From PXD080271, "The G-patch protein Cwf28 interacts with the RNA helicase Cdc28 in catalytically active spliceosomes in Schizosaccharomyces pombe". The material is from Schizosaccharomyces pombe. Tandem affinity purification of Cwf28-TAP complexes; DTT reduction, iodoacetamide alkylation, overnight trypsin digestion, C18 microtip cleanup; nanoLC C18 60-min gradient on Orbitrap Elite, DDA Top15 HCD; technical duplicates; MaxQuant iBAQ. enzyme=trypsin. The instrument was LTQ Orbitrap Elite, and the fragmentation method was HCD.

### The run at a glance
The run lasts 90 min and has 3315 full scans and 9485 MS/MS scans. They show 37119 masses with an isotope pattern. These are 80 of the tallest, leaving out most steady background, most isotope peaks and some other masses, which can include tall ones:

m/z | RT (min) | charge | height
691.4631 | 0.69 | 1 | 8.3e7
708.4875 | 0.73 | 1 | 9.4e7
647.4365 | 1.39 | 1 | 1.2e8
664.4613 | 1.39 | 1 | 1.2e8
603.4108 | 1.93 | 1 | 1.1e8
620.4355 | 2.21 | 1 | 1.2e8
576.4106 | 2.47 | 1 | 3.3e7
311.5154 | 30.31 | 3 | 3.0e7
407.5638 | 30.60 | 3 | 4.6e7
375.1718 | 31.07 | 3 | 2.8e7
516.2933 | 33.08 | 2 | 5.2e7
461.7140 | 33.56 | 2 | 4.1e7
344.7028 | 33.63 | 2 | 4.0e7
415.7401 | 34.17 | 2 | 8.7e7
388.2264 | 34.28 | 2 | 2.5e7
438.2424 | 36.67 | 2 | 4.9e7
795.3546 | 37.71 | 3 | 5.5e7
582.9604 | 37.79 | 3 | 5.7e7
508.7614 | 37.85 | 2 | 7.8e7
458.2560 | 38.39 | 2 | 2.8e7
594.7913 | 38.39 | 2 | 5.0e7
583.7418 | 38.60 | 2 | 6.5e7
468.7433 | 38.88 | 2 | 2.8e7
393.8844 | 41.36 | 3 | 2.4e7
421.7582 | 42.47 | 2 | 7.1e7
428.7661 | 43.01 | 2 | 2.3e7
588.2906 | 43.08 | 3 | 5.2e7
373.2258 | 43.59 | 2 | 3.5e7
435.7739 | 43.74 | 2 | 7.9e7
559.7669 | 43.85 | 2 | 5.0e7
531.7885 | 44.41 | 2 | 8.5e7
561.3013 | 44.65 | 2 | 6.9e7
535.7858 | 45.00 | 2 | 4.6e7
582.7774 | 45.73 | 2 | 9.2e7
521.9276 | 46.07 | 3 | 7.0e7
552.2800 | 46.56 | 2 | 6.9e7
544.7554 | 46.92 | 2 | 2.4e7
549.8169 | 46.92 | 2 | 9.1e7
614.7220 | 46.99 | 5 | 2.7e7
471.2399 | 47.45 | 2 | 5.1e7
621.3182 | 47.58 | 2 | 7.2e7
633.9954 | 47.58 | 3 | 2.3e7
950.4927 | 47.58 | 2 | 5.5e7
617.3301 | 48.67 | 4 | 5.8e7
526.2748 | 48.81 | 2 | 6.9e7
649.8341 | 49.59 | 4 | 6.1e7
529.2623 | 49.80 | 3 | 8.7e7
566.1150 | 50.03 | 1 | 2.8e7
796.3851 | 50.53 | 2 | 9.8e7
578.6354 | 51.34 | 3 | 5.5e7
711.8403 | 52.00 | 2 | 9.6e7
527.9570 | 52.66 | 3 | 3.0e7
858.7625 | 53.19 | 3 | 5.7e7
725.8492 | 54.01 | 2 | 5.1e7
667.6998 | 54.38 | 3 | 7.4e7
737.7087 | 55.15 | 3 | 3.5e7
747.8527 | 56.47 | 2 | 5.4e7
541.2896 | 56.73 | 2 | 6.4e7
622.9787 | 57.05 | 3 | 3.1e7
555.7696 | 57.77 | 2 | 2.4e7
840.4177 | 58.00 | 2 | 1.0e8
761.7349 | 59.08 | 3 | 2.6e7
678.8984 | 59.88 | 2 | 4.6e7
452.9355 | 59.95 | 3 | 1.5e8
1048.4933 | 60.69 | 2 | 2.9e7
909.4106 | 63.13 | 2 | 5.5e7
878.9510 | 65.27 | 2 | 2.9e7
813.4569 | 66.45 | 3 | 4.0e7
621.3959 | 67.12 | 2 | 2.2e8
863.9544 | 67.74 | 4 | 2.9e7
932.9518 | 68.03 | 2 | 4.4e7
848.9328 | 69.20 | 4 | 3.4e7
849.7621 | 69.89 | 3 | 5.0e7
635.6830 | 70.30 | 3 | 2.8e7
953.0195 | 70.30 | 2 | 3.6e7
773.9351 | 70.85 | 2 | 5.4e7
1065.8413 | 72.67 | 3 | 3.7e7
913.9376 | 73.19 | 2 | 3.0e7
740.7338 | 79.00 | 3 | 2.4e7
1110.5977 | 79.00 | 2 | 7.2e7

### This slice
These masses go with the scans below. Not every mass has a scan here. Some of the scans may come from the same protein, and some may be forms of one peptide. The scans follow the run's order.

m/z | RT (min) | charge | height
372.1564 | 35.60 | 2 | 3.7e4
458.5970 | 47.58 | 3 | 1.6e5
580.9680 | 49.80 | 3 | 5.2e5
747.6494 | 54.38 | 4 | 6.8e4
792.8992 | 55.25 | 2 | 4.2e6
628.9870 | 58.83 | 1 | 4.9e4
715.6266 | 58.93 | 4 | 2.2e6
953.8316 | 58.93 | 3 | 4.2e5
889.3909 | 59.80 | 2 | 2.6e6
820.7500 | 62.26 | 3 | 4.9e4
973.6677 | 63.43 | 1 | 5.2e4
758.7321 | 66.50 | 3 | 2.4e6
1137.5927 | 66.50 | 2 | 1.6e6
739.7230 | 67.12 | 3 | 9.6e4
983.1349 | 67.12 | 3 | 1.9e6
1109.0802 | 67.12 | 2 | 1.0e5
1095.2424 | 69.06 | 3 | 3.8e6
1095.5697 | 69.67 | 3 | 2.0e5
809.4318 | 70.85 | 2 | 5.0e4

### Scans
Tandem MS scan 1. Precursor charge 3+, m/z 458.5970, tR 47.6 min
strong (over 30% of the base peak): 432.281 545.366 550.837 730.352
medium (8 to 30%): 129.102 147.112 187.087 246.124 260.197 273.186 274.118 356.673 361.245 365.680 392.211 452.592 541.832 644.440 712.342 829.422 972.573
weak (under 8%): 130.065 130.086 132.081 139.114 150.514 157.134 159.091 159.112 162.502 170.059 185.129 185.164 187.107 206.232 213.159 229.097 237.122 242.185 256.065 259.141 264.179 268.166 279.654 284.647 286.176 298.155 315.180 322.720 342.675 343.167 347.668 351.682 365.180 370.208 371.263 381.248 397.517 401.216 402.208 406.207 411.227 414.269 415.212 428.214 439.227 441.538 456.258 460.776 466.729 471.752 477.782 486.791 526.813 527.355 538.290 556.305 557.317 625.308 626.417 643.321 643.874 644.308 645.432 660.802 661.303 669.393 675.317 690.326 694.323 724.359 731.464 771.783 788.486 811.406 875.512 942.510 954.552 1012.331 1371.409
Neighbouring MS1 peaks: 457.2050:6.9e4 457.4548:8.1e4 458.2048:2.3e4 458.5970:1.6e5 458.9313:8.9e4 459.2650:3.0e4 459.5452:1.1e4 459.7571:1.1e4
Ions assigned: y1 (147.11), y2 (260.20), y3 (361.25), y4 (432.28), y5 (545.37), y5^2 (273.19), y6 (644.44), y6^2 (322.72), y7 (731.46), y8 (788.49), y9 (875.51), y10 (972.57), y10^2 (486.79), y11^2 (550.84), y12^2 (643.87), b2 (274.12), b3 (402.21), b6 (643.32), b7 (730.35), b7^2 (365.68), b8 (829.42), b8^2 (415.21), b9 (942.51), b9^2 (471.75), y1-H2O (129.10), y1-NH3 (130.09), y2-H2O (242.19), y4-H2O (414.27), y5-H2O (527.36), y5-H2O^2 (264.18), y6-H2O (626.42), y10-H2O (954.55), y10-H2O^2 (477.78), y11-H2O^2 (541.83), b5-H2O^2 (284.65), b6-H2O (625.31), b7-H2O (712.34), b7-H2O^2 (356.67), b8-H2O (811.41), b8-H2O^2 (406.21), a2 (246.12), p-H2O^3 (452.59), internal-LA-CO (157.13), internal-SV-CO (159.11), internal-LA (185.13), internal-VL-CO (185.16), internal-SV (187.11), internal-VL (213.16), internal-LAT-H2O (268.17), internal-LAT (286.18), internal-WK (315.18), internal-KPSG (370.21), internal-PSGSV (428.21), Imm-W (159.09)
ID: SWKPSGSVLATIK [confident]

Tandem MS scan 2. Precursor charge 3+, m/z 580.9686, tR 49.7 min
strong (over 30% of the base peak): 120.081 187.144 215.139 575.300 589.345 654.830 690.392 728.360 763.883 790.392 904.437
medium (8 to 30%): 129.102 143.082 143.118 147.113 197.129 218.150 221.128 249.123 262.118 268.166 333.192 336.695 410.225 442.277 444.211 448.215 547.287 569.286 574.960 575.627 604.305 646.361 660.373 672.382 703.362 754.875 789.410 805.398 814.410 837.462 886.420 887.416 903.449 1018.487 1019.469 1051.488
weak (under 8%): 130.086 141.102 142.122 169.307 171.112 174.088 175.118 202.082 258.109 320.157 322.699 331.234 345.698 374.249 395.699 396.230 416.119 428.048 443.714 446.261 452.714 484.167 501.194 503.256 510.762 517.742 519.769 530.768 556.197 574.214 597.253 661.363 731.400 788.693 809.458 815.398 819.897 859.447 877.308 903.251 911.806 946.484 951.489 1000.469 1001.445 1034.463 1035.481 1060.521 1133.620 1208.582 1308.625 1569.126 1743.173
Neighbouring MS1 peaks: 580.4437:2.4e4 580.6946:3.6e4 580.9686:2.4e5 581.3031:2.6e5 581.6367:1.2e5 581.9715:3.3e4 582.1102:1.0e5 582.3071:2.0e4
Ions assigned: y1 (147.11), y2 (218.15), y3 (331.23), y4 (446.26), y5 (575.30), y6 (703.36), y7 (790.39), y7^2 (395.70), y8 (904.44), b4 (442.28), b5 (589.35), b6 (690.39), b6^2 (345.70), b7 (837.46), b9^2 (519.77), y1-H2O (129.10), y1-NH3 (130.09), y8-H2O (886.42), y8-NH3 (887.42), y8-H2O^2 (443.71), y8-NH3^2 (444.21), y9-NH3^2 (517.74), b6-H2O (672.38), b6-H2O^2 (336.70), b7-H2O^2 (410.23), b9-H2O^2 (510.76), p-H2O^3 (574.96), internal-NS-CO (174.09), internal-LT-CO (187.14), internal-LT-H2O (197.13), internal-NS (202.08), internal-LT (215.14), internal-FT-CO (221.13), internal-FT (249.12), internal-QE (258.11), internal-FN (262.12), Imm-F (120.08)
ID: RLTAFTFNSQEDIAK [confident]

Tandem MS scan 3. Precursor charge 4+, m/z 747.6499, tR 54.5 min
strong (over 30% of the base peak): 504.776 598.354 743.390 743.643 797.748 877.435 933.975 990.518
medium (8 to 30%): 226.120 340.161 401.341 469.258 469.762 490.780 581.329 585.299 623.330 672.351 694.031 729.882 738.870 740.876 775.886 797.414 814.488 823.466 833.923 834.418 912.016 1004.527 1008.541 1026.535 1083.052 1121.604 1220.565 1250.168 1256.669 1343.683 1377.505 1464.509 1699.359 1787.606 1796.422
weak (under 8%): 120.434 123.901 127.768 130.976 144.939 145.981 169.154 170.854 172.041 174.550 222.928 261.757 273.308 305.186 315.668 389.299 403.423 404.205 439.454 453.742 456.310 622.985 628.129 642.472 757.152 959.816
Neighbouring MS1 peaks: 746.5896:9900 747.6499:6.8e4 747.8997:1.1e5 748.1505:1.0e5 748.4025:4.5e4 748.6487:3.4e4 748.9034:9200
Ions assigned: y3 (305.19), y5 (581.33), y9^2 (490.78), y12 (1343.68), y12^2 (672.35), y13^2 (740.88), y14^2 (833.92), y15^2 (877.44), y15^3 (585.30), y16^2 (933.98), y16^3 (622.99), y17^2 (990.52), y19^2 (1083.05), y21^3 (797.41), b5 (598.35), b7 (823.47), b8^2 (469.26), b9 (1008.54), b9^2 (504.78), b17^2 (1004.53), p-NH3^4 (743.39), internal-PQ (226.12), internal-PQN (340.16), p-NH3^4 isotope (743.64), y21^3 isotope (797.75), y14^2 isotope (834.42)
ID: KEINIPQNALISWHPEHANTLYITGK [probable]

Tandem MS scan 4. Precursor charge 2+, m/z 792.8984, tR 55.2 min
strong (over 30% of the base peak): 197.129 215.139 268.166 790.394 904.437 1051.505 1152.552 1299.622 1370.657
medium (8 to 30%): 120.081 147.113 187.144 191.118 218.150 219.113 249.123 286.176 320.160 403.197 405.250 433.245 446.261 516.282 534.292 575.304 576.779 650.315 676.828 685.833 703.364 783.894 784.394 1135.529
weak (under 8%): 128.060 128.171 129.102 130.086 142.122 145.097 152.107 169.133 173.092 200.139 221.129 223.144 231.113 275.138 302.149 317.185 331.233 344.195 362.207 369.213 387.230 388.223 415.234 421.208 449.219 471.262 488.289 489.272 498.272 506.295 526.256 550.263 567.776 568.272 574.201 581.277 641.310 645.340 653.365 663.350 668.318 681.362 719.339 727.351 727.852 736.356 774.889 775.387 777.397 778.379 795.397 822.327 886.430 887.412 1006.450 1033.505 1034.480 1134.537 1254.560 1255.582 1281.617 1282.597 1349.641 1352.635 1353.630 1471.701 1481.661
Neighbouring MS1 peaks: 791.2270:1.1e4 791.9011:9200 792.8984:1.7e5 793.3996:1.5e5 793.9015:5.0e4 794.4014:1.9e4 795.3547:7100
Against scan 2, the neutral mass is about 156.10 Da lighter. Shared peaks include scan 2's y1, y2, y3, y4, y5, y6, y7 and y8. Moved by the same mass: that scan's b4 to 286.18 (b3 here), b5 to 433.25 (b4 here), b6 to 534.29 (b5 here), b7 to 681.36 (b6 here).
Ions assigned: y1 (147.11), y2 (218.15), y3 (331.23), y4 (446.26), y5 (575.30), y6 (703.36), y7 (790.39), y8 (904.44), y9 (1051.51), y9^2 (526.26), y10 (1152.55), y10^2 (576.78), y11 (1299.62), y11^2 (650.32), y12 (1370.66), y12^2 (685.83), y13 (1471.70), y13^2 (736.36), b2 (215.14), b3 (286.18), b4 (433.25), b5 (534.29), b6 (681.36), b7 (795.40), b11 (1254.56), y1-H2O (129.10), y1-NH3 (130.09), y2-H2O (200.14), y8-H2O (886.43), y8-NH3 (887.41), y9-NH3 (1034.48), y10-H2O (1134.54), y10-NH3 (1135.53), y10-H2O^2 (567.78), y10-NH3^2 (568.27), y11-H2O (1281.62), y11-NH3 (1282.60), y11-H2O^2 (641.31), y12-NH3 (1353.63), y12-H2O^2 (676.83), y13-H2O^2 (727.35), b2-H2O (197.13), b3-H2O (268.17), b4-H2O (415.23), b5-H2O (516.28), b6-H2O (663.35), b7-H2O (777.40), b7-NH3 (778.38), b12-H2O (1349.64), a2 (187.14), a4 (405.25), a5 (506.30), a6 (653.37), p-H2O^2 (783.89), internal-TA-CO (145.10), internal-TA (173.09), internal-AF-CO (191.12), internal-AF (219.11), internal-FT-CO (221.13), internal-FT-H2O (231.11), internal-FT (249.12), internal-TAF-H2O (302.15), internal-TAF (320.16), internal-TAFT (421.21), Imm-F (120.08), y13-H2O^2 isotope (727.85), p-H2O^2 isotope (784.39)
ID: LTAFTFNSQEDIAK [confident]

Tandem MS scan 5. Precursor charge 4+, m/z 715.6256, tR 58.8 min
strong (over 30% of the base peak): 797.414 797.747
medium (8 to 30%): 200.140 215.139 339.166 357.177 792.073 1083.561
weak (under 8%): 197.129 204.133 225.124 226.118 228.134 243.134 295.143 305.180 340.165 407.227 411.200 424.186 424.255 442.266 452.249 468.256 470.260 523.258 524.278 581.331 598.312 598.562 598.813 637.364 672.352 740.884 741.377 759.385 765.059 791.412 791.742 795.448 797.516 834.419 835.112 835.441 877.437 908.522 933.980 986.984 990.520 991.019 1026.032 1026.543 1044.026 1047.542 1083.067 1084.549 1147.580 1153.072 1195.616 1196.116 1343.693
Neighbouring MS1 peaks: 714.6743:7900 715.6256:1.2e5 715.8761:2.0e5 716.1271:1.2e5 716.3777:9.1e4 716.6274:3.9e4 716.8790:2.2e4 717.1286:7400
Against scan 3, this peptide measures about 128.10 Da lighter. Recurring here: scan 3's y12, y12^2, y13^2, y15^2, y16^2, y17^2, y19^2 and y21^3. Shifted by that mass: that scan's b5 to 470.26 (b4 here).
Ions assigned: y2 (204.13), y3 (305.18), y5 (581.33), y12 (1343.69), y12^2 (672.35), y13^2 (740.88), y15^2 (877.44), y16^2 (933.98), y17^2 (990.52), y18^2 (1026.03), y19^2 (1083.07), y20^3 (765.06), y21^2 (1195.62), y21^3 (797.41), y22^3 (835.11), b2 (243.13), b3 (357.18), b4 (470.26), b2-H2O (225.12), b3-H2O (339.17), b4-H2O (452.25), b7-H2O (791.41), a2 (215.14), a4 (442.27), internal-IN-CO (200.14), internal-PQ (226.12), internal-IN (228.13), internal-PQNA (411.20), internal-PQNALI (637.36), y21^3 isotope (797.75), y22^3 isotope (835.44), y17^2 isotope (991.02), y18^2 isotope (1026.54), y19^2 isotope (1083.56), y21^2 isotope (1196.12)
ID: EINIPQNALISWHPEHANTLYITGK [confident]

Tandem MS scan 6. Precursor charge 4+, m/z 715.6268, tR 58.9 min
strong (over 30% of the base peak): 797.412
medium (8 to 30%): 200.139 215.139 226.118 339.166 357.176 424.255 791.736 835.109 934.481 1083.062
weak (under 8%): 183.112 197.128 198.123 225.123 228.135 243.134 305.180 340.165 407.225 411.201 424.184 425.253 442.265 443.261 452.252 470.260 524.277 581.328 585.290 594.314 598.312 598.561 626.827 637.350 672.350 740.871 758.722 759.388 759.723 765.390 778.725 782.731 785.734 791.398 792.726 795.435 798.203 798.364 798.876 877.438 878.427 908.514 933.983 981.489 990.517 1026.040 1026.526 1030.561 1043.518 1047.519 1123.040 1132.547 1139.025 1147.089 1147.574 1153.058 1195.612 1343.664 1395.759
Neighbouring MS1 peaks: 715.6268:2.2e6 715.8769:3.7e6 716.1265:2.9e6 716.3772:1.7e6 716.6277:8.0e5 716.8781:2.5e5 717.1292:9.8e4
The same precursor as scan 5 and at about the same time. Recurring here: scan 5's y15^2, y16^2, y17^2, y18^2, y19^2, y21^2, y21^3 and y22^3.
Ions assigned: y3 (305.18), y5 (581.33), y12^2 (672.35), y13^2 (740.87), y15^2 (877.44), y15^3 (585.29), y16^2 (933.98), y17^2 (990.52), y18^2 (1026.04), y19^2 (1083.06), y20^2 (1147.09), y21^2 (1195.61), y21^3 (797.41), y22^3 (835.11), b2 (243.13), b3 (357.18), b4 (470.26), b2-H2O (225.12), b3-H2O (339.17), b4-H2O (452.25), b7-H2O (791.40), a2 (215.14), a4 (442.27), internal-PQ-CO (198.12), internal-IN-CO (200.14), internal-PQ (226.12), internal-IN (228.14), internal-PQNA (411.20), y16^2 isotope (934.48)
ID: EINIPQNALISWHPEHANTLYITGK [confident]

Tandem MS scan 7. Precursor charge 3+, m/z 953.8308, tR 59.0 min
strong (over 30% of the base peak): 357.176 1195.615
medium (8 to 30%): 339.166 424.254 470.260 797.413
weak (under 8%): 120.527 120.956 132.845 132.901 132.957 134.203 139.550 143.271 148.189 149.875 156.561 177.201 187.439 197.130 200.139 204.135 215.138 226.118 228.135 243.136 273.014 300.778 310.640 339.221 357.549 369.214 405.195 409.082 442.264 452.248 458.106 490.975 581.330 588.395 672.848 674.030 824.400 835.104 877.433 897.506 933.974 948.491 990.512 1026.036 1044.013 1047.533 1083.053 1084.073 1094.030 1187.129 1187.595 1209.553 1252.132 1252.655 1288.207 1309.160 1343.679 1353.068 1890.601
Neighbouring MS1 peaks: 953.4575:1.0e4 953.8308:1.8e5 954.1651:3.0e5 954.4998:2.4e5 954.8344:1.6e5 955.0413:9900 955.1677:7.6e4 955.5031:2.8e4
Same neutral mass as scan 5, in a different charge state and at about the same time. The peaks in common include scan 5's y12, y15^2, y16^2, y17^2, y18^2, y19^2, y21^2 and y22^3.
Ions assigned: y2 (204.14), y5 (581.33), y12 (1343.68), y15^2 (877.43), y16^2 (933.97), y17^2 (990.51), y18^2 (1026.04), y19^2 (1083.05), y21^2 (1195.62), y22^3 (835.10), y23^2 (1309.16), b2 (243.14), b3 (357.18), b4 (470.26), b3-H2O (339.17), b4-H2O (452.25), a2 (215.14), a4 (442.26), internal-IN-CO (200.14), internal-PQ (226.12), internal-IN (228.14)
ID: EINIPQNALISWHPEHANTLYITGK [probable]

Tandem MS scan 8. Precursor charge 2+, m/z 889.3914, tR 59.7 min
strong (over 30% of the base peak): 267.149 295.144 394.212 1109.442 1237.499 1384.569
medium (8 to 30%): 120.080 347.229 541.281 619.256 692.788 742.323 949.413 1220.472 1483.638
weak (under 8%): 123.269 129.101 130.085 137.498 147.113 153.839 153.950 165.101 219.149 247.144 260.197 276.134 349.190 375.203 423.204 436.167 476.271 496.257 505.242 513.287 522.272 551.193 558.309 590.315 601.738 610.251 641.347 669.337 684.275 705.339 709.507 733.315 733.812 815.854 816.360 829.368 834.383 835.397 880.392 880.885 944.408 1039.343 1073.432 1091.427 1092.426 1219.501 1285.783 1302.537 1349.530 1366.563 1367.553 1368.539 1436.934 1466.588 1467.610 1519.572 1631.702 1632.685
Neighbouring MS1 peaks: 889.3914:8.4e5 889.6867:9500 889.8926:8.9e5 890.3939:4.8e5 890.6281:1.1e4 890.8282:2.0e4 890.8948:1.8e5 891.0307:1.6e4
Ions assigned: y1 (147.11), y2 (260.20), y3 (347.23), y4 (476.27), y5 (590.32), y6 (705.34), y7 (834.38), y8 (949.41), y9 (1109.44), y10 (1237.50), y10^2 (619.26), y11 (1384.57), y11^2 (692.79), y12 (1483.64), y12^2 (742.32), y13^2 (815.85), b2 (295.14), b3 (394.21), b4 (541.28), b5 (669.34), b6 (829.37), b8 (1073.43), y1-H2O (129.10), y1-NH3 (130.09), y9-H2O (1091.43), y10-NH3 (1220.47), y10-H2O^2 (610.25), y11-H2O (1366.56), y11-NH3 (1367.55), y11-NH3^2 (684.28), y12-H2O^2 (733.32), y12-NH3^2 (733.81), a2 (267.15), a4 (513.29), a5 (641.35), p-H2O^2 (880.39), p-NH3^2 (880.89), internal-FV-CO (219.15), internal-FV (247.14), internal-FQ (276.13), internal-VFQ (375.20), internal-FQC(cam) (436.17), internal-FVFQ (522.27), internal-FQC(cam)D (551.19), Imm-F (120.08), y13^2 isotope (816.36)
ID: FFVFQC(cam)DEDNESLK [confident]

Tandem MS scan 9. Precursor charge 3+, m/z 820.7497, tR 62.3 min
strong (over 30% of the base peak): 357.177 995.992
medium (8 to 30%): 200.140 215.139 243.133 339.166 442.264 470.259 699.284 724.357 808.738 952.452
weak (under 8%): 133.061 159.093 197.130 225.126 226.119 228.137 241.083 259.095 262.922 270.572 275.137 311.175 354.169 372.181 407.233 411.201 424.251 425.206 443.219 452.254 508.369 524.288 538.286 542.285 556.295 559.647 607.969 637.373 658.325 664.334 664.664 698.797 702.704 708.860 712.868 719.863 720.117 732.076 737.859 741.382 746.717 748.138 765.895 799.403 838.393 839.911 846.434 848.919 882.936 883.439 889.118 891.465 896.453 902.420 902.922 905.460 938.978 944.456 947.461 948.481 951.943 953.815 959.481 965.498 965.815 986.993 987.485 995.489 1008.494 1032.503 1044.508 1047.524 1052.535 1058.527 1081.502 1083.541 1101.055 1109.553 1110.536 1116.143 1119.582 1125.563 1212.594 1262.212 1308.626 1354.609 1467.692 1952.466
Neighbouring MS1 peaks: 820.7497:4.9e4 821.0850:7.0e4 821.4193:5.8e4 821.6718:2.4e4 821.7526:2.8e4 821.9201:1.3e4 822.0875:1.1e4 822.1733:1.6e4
Against scan 7, the neutral mass is about 399.24 Da lighter. Recurring here: that scan's b2, b3 and b4. Moved by the same mass, divided by the ion's charge: scan 7's y12 to 944.46 (y8 here), y19^2 to 883.44 (y15^2 here), y21^2 to 995.99 (y17^2 here), y23^2 to 1109.55 (y19^2 here).
Ions assigned: y8 (944.46), y9 (1081.50), y11 (1354.61), y12 (1467.69), y15^2 (883.44), y16^2 (947.46), y17^2 (995.99), y18^2 (1052.54), y19^2 (1109.55), b2 (243.13), b3 (357.18), b4 (470.26), b19^2 (1083.54), y17-H2O^2 (986.99), y17-NH3^2 (987.49), y19-NH3^2 (1101.06), b2-H2O (225.13), b3-H2O (339.17), b4-H2O (452.25), a2 (215.14), a4 (442.26), internal-PQ (226.12), internal-PQNA (411.20), Imm-W (159.09)
ID: EINIPQNALISWHPEHANTLY [confident]

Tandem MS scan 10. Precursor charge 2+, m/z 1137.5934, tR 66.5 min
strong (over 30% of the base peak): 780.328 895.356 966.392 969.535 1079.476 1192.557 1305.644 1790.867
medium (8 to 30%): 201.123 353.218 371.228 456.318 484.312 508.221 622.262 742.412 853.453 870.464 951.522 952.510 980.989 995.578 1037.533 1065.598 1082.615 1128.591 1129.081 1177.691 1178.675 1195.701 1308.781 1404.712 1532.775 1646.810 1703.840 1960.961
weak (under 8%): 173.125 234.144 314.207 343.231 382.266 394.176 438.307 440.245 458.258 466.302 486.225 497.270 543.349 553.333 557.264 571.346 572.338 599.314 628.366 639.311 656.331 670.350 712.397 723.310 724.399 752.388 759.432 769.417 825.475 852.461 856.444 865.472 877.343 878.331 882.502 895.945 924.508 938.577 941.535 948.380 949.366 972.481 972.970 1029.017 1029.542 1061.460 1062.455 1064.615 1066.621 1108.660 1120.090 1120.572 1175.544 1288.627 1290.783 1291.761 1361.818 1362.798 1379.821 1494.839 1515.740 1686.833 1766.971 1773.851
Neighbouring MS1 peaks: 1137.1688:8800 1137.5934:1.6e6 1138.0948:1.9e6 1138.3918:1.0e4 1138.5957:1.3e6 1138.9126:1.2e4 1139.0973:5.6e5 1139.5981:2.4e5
Ions assigned: y2 (234.14), y3 (394.18), y4 (508.22), y5 (622.26), y6 (723.31), y7 (780.33), y8 (895.36), y9 (966.39), y10 (1079.48), y11 (1192.56), y12 (1305.64), y13 (1404.71), y14 (1532.78), y15 (1646.81), y16 (1703.84), y17 (1790.87), y17^2 (895.95), y19 (1960.96), y19^2 (980.99), y20^2 (1037.53), b2 (201.12), b3 (314.21), b4 (371.23), b5 (484.31), b6 (571.35), b7 (628.37), b8 (742.41), b9 (870.46), b10 (969.54), b11 (1082.62), b12 (1195.70), b13 (1308.78), b14 (1379.82), b15 (1494.84), b18 (1766.97), y8-H2O (877.34), y8-NH3 (878.33), y9-H2O (948.38), y9-NH3 (949.37), y10-H2O (1061.46), y10-NH3 (1062.46), y11-NH3 (1175.54), y12-NH3 (1288.63), y14-NH3 (1515.74), y17-NH3 (1773.85), y19-NH3^2 (972.48), y20-NH3^2 (1029.02), b4-H2O (353.22), b5-H2O (466.30), b6-H2O (553.33), b8-H2O (724.40), b9-H2O (852.46), b10-H2O (951.52), b10-NH3 (952.51), b11-H2O (1064.62), b11-NH3 (1065.60), b12-H2O (1177.69), b12-NH3 (1178.68), b13-H2O (1290.78), b13-NH3 (1291.76), b14-H2O (1361.82), b14-NH3 (1362.80), a2 (173.13), a4 (343.23), a5 (456.32), a6 (543.35), a10 (941.54), p-H2O^2 (1128.59), p-NH3^2 (1129.08)
ID: SLLGLSGNQVLLLADGTNNC(cam)SK [confident]

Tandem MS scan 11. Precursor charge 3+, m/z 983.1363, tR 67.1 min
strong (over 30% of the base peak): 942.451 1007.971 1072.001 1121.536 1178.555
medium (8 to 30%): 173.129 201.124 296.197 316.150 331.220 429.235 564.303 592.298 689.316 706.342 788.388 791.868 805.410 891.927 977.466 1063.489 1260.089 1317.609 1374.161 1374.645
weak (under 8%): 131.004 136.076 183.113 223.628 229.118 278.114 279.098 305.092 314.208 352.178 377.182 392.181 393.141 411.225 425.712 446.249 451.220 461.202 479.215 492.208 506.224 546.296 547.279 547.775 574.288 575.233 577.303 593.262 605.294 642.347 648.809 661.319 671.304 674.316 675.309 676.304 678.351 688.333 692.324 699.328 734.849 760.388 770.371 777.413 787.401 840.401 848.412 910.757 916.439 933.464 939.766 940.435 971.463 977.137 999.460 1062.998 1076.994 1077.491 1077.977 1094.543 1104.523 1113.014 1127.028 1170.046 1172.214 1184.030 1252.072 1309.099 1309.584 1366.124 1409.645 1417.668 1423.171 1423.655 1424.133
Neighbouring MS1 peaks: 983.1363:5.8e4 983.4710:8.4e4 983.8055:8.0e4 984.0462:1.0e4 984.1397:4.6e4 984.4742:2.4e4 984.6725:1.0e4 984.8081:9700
Ions assigned: y2 (331.22), y3 (446.25), y3^2 (223.63), y6^2 (352.18), y7^2 (425.71), y9 (1094.54), y9^2 (547.78), y10^2 (605.29), y11^2 (648.81), y12^2 (699.33), y13^2 (734.85), y14^2 (791.87), y15^2 (848.41), y16^2 (891.93), y17^2 (942.45), y18^2 (1007.97), y19^2 (1072.00), y20^2 (1121.54), y21^2 (1178.56), y22^2 (1260.09), y23^2 (1317.61), y25^2 (1417.67), b2 (201.12), b3 (314.21), b4 (429.24), b5 (592.30), b6 (706.34), b7 (805.41), b8 (933.46), y18-NH3^2 (999.46), y19-H2O^2 (1063.00), y19-NH3^2 (1063.49), y20-NH3^2 (1113.01), y21-NH3^2 (1170.05), y23-NH3^2 (1309.10), b2-H2O (183.11), b3-H2O (296.20), b4-H2O (411.23), b5-H2O (574.29), b6-H2O (688.33), b6-NH3 (689.32), b7-H2O (787.40), b7-NH3 (788.39), b8-NH3 (916.44), a2 (173.13), a5 (564.30), a6 (678.35), a7 (777.41), p-H2O^3 (977.14), p-NH3^3 (977.47), internal-LD (229.12), internal-YN (278.11), internal-DY (279.10), internal-SLD (316.15), internal-YNV (377.18), internal-LDY (392.18), internal-DYN (393.14), internal-SLDY (479.22), internal-DYNV (492.21), internal-LDYN (506.22), Imm-Y (136.08)
ID: LSLDYNVQMTSINATSDMLFAADDRR [confident]

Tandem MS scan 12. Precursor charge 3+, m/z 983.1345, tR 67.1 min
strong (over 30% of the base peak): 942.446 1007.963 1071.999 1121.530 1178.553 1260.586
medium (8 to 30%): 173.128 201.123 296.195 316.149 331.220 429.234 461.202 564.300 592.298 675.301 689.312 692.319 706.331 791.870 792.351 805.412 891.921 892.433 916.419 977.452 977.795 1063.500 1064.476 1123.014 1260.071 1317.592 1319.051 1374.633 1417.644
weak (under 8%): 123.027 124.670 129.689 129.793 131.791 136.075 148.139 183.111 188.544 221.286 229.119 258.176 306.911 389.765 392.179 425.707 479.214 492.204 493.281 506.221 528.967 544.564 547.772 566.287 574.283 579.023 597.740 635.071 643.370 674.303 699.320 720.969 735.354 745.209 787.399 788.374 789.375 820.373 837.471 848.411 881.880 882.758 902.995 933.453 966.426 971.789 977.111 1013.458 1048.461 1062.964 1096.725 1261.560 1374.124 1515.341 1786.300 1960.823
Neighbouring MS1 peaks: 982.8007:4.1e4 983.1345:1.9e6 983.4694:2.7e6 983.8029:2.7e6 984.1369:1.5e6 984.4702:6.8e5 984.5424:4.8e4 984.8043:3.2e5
The same precursor as scan 11 and at about the same time. The peaks in common include scan 11's y17^2, y18^2, y19^2, y20^2, y21^2, y22^2, y23^2 and y25^2.
Ions assigned: y2 (331.22), y7^2 (425.71), y9^2 (547.77), y12^2 (699.32), y14^2 (791.87), y15^2 (848.41), y16^2 (891.92), y17^2 (942.45), y18^2 (1007.96), y19^2 (1072.00), y20^2 (1121.53), y21^2 (1178.55), y22^2 (1260.07), y23^2 (1317.59), y24^2 (1374.12), y25^2 (1417.64), b2 (201.12), b4 (429.23), b5 (592.30), b6 (706.33), b7 (805.41), b8 (933.45), y19-NH3^2 (1063.50), b2-H2O (183.11), b3-H2O (296.20), b5-H2O (574.28), b6-NH3 (689.31), b7-H2O (787.40), b7-NH3 (788.37), a2 (173.13), a5 (564.30), p-NH3^3 (977.45), internal-LD (229.12), internal-SLD (316.15), internal-LDY (392.18), internal-SLDY (479.21), internal-DYNV (492.20), internal-LDYN (506.22), Imm-Y (136.08), p-NH3^3 isotope (977.80), y24^2 isotope (1374.63)
ID: LSLDYNVQMTSINATSDMLFAADDRR [confident]

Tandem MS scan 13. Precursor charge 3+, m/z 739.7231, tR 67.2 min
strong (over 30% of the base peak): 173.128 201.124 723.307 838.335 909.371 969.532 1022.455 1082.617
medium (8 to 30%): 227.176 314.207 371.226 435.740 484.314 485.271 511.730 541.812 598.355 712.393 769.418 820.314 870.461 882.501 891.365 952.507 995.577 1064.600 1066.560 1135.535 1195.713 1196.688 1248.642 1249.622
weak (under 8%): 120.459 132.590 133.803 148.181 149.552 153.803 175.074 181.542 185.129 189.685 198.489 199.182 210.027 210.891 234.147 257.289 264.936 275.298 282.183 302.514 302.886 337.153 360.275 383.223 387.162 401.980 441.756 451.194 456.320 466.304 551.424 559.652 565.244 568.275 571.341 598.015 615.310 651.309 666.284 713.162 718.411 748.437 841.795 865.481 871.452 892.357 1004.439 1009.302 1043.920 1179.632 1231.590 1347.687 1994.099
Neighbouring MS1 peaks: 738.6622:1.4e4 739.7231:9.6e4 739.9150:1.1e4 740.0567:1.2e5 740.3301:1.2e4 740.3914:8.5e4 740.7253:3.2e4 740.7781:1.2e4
Relative to scan 10, the neutral mass is about 57.02 Da lighter. Shared peaks include scan 10's b4, b5, b6, b9, b10, b11, b12 and y2. Shifted by that mass: scan 10's y3 to 337.15, y4 to 451.19, y5 to 565.24, y6 to 666.28, y7 to 723.31.
Ions assigned: y2 (234.15), y3 (337.15), y4 (451.19), y5 (565.24), y6 (666.28), y7 (723.31), y8 (838.34), y9 (909.37), y10 (1022.46), y10^2 (511.73), y11 (1135.54), y11^2 (568.28), y12 (1248.64), y13 (1347.69), b2 (201.12), b3 (314.21), b4 (371.23), b5 (484.31), b6 (571.34), b9 (870.46), b10 (969.53), b11 (1082.62), b12 (1195.71), y8-H2O (820.31), y9-H2O (891.37), y9-NH3 (892.36), y10-H2O (1004.44), y12-NH3 (1231.59), b5-H2O (466.30), b10-NH3 (952.51), b11-H2O (1064.60), a2 (173.13), a5 (456.32), internal-LA (185.13), internal-LL (227.18), internal-SGNQ (387.16)
ID: SLLGLSGNQVLLLADGTNNCSK [confident]

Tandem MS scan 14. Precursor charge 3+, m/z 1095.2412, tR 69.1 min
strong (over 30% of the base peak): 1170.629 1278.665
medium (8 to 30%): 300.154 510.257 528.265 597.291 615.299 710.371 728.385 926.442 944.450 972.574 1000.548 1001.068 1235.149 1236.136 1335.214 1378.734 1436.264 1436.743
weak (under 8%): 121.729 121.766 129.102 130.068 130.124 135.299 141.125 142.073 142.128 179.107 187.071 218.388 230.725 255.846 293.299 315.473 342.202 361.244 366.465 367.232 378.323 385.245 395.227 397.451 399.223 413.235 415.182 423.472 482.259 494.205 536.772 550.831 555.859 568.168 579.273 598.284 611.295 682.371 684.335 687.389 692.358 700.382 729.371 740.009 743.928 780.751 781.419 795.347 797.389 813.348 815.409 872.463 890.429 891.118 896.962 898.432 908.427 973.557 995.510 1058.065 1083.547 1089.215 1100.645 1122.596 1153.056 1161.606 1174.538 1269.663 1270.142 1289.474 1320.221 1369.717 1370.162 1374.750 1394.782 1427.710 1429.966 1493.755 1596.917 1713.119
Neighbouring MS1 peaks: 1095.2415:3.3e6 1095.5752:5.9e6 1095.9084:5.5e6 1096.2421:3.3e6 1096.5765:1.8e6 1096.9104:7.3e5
Relative to scan 1, this peptide measures about 1909.93 Da heavier. The peaks in common include that scan's y3, y10 and y11^2. Moved by the same mass, divided by the ion's charge: scan 1's b8^2 to 1370.16 (b26^2 here).
Ions assigned: y3 (361.24), y10 (972.57), y11^2 (550.83), y13^2 (687.39), y14^2 (743.93), y19^2 (1000.55), y20^2 (1058.07), y22^2 (1170.63), y23^2 (1235.15), y24^2 (1278.67), y25^2 (1335.21), y26^2 (1378.73), y27^2 (1436.26), b2 (187.07), b3 (300.15), b4 (413.24), b5 (528.27), b6 (615.30), b7 (728.39), b8 (815.41), b9 (944.45), b26^2 (1370.16), y1-H2O (129.10), y22-H2O^2 (1161.61), y24-H2O^2 (1269.66), y24-NH3^2 (1270.14), y26-H2O^2 (1369.72), y27-NH3^2 (1427.71), b4-H2O (395.23), b5-H2O (510.26), b6-H2O (597.29), b7-H2O (710.37), b8-H2O (797.39), b9-H2O (926.44), a4 (385.25), a7 (700.38), p-H2O^3 (1089.22), internal-LLD (342.20), internal-GLLD (399.22)
ID: EGLLDSISEPQDGQQSLLSWKPSGSVLATIK [confident]

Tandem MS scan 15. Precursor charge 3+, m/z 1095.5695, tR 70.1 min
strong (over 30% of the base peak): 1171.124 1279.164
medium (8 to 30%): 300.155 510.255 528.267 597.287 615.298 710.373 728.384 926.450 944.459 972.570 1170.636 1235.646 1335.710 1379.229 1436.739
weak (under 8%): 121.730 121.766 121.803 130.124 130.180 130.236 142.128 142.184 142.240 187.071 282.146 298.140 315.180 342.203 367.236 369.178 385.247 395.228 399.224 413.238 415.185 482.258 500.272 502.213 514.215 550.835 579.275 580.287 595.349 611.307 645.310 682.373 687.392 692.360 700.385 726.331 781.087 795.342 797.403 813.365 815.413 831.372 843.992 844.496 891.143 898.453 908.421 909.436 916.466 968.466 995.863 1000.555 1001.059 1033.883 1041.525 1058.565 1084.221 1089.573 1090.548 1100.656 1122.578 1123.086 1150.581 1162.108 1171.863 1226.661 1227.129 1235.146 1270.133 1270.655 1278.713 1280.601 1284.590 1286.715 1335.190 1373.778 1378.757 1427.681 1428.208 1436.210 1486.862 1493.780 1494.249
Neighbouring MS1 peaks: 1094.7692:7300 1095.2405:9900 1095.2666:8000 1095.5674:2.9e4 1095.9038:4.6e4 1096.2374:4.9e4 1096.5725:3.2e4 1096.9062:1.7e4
Against scan 14, the neutral mass is about 0.98 Da heavier. Shared peaks include that scan's b5, b6, b7, b8, b9, y10, y11^2 and y13^2. Moved by the same mass, divided by the ion's charge: scan 14's y19^2 to 1001.06, y20^2 to 1058.57, y22^2 to 1171.12, y23^2 to 1235.65, y24^2 to 1279.16.
Ions assigned: y10 (972.57), y11 (1100.66), y11^2 (550.84), y13 (1373.78), y13^2 (687.39), y14 (1486.86), y16^2 (843.99), y19^2 (1001.06), y20^2 (1058.57), y22^2 (1171.12), y23^2 (1235.65), y24^2 (1279.16), y25^2 (1335.71), y26^2 (1379.23), y27^2 (1436.74), b2 (187.07), b3 (300.16), b4 (413.24), b5 (528.27), b6 (615.30), b7 (728.38), b8 (815.41), b9 (944.46), b12 (1284.59), y22-H2O^2 (1162.11), y23-NH3^2 (1227.13), y24-NH3^2 (1270.66), y27-NH3^2 (1428.21), b3-H2O (282.15), b4-H2O (395.23), b5-H2O (510.26), b6-H2O (597.29), b7-H2O (710.37), b8-H2O (797.40), b9-H2O (926.45), a4 (385.25), a5 (500.27), a7 (700.39), a9 (916.47), p-H2O^3 (1089.57), internal-WK (315.18), internal-LLD (342.20), internal-GLLD (399.22), y16^2 isotope (844.50)
ID: EGLLDSISEPQDGQQ(deam)SLLSWKPSGSVLATIK [possible] / EGLLDSISEPQDGQ(deam)QSLLSWKPSGSVLATIK [possible]
Too few site-determining ions to place the modification firmly.

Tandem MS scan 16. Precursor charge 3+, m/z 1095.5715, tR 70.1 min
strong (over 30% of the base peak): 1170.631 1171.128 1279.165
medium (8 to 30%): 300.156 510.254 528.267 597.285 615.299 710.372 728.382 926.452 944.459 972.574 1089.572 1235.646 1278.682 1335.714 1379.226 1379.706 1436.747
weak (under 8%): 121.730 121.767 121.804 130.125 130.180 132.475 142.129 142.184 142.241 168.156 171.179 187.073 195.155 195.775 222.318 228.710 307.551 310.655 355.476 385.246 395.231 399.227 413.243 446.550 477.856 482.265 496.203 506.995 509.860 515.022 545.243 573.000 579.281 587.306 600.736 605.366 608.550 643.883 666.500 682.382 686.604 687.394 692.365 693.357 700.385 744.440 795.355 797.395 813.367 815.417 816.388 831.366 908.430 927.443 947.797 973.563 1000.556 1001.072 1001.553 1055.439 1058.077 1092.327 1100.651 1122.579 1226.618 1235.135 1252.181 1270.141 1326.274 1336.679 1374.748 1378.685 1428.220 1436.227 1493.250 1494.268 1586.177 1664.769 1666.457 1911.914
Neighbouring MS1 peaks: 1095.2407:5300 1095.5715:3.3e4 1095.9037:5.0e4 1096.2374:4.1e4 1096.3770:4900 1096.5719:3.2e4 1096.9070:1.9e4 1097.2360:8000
Compared with scan 14, the neutral mass is about 0.99 Da heavier. Shared peaks include scan 14's b6, b7, b8, b9, y10, y13^2, y19^2 and y20^2. Shifted by that mass, divided by the ion's charge: that scan's y22^2 to 1171.13, y23^2 to 1235.65, y24^2 to 1279.17, y25^2 to 1335.71, y26^2 to 1379.23.
Ions assigned: y10 (972.57), y12^2 (643.88), y13^2 (687.39), y19^2 (1000.56), y20^2 (1058.08), y22^2 (1171.13), y23^2 (1235.65), y24^2 (1279.17), y25^2 (1335.71), y26^2 (1379.23), y27^2 (1436.75), b2 (187.07), b3 (300.16), b4 (413.24), b5 (528.27), b6 (615.30), b7 (728.38), b8 (815.42), b9 (944.46), b18 (1911.91), y24-H2O^2 (1270.14), y27-NH3^2 (1428.22), b4-H2O (395.23), b5-H2O (510.25), b6-H2O (597.29), b7-H2O (710.37), b8-H2O (797.40), b9-H2O (926.45), a4 (385.25), a6 (587.31), a7 (700.39), p-H2O^3 (1089.57), internal-GLLD (399.23)
ID: EGLLDSISEPQ(deam)DGQQSLLSWKPSGSVLATIK [likely] / EGLLDSISEPQDGQQ(deam)SLLSWKPSGSVLATIK [unlikely] / EGLLDSISEPQDGQ(deam)QSLLSWKPSGSVLATIK [unlikely]
Too few site-determining ions to place the modification firmly.

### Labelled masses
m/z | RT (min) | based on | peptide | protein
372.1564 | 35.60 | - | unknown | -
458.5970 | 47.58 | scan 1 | SWKPSGSVLATIK | elp1
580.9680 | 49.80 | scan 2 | RLTAFTFNSQEDIAK | elp1
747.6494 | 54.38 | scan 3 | KEINIPQNALISWHPEHANTLYITGK | elp1
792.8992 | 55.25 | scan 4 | LTAFTFNSQEDIAK | elp1
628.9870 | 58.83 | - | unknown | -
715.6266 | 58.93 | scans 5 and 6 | EINIPQNALISWHPEHANTLYITGK | elp1
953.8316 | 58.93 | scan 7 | EINIPQNALISWHPEHANTLYITGK | elp1
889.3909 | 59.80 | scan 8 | FFVFQC(cam)DEDNESLK | elp1
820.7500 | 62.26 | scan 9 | EINIPQNALISWHPEHANTLY | elp1
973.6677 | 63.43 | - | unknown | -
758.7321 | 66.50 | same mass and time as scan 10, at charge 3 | SLLGLSGNQVLLLADGTNNC(cam)SK | elp1
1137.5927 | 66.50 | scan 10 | SLLGLSGNQVLLLADGTNNC(cam)SK | elp1
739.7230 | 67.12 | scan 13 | SLLGLSGNQVLLLADGTNNCSK | elp1
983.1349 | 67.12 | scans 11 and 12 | LSLDYNVQMTSINATSDMLFAADDRR | elp1
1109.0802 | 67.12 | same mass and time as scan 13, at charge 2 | SLLGLSGNQVLLLADGTNNCSK | elp1
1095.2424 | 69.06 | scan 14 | EGLLDSISEPQDGQQSLLSWKPSGSVLATIK | elp1
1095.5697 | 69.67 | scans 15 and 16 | EGLLDSISEPQ(deam)DGQQSLLSWKPSGSVLATIK (site uncertain) | elp1
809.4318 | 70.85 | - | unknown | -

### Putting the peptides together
- Scans 1, 2, 3, 4, 5, 6, 7, 8, 9, 10, 11, 12, 13, 14, 15 and 16: 10 peptides of Elongator complex protein 1 (elp1, O59704). These scans cover residues 241-271, 338-363, 416-455 and 472-507 of its 1253 residues.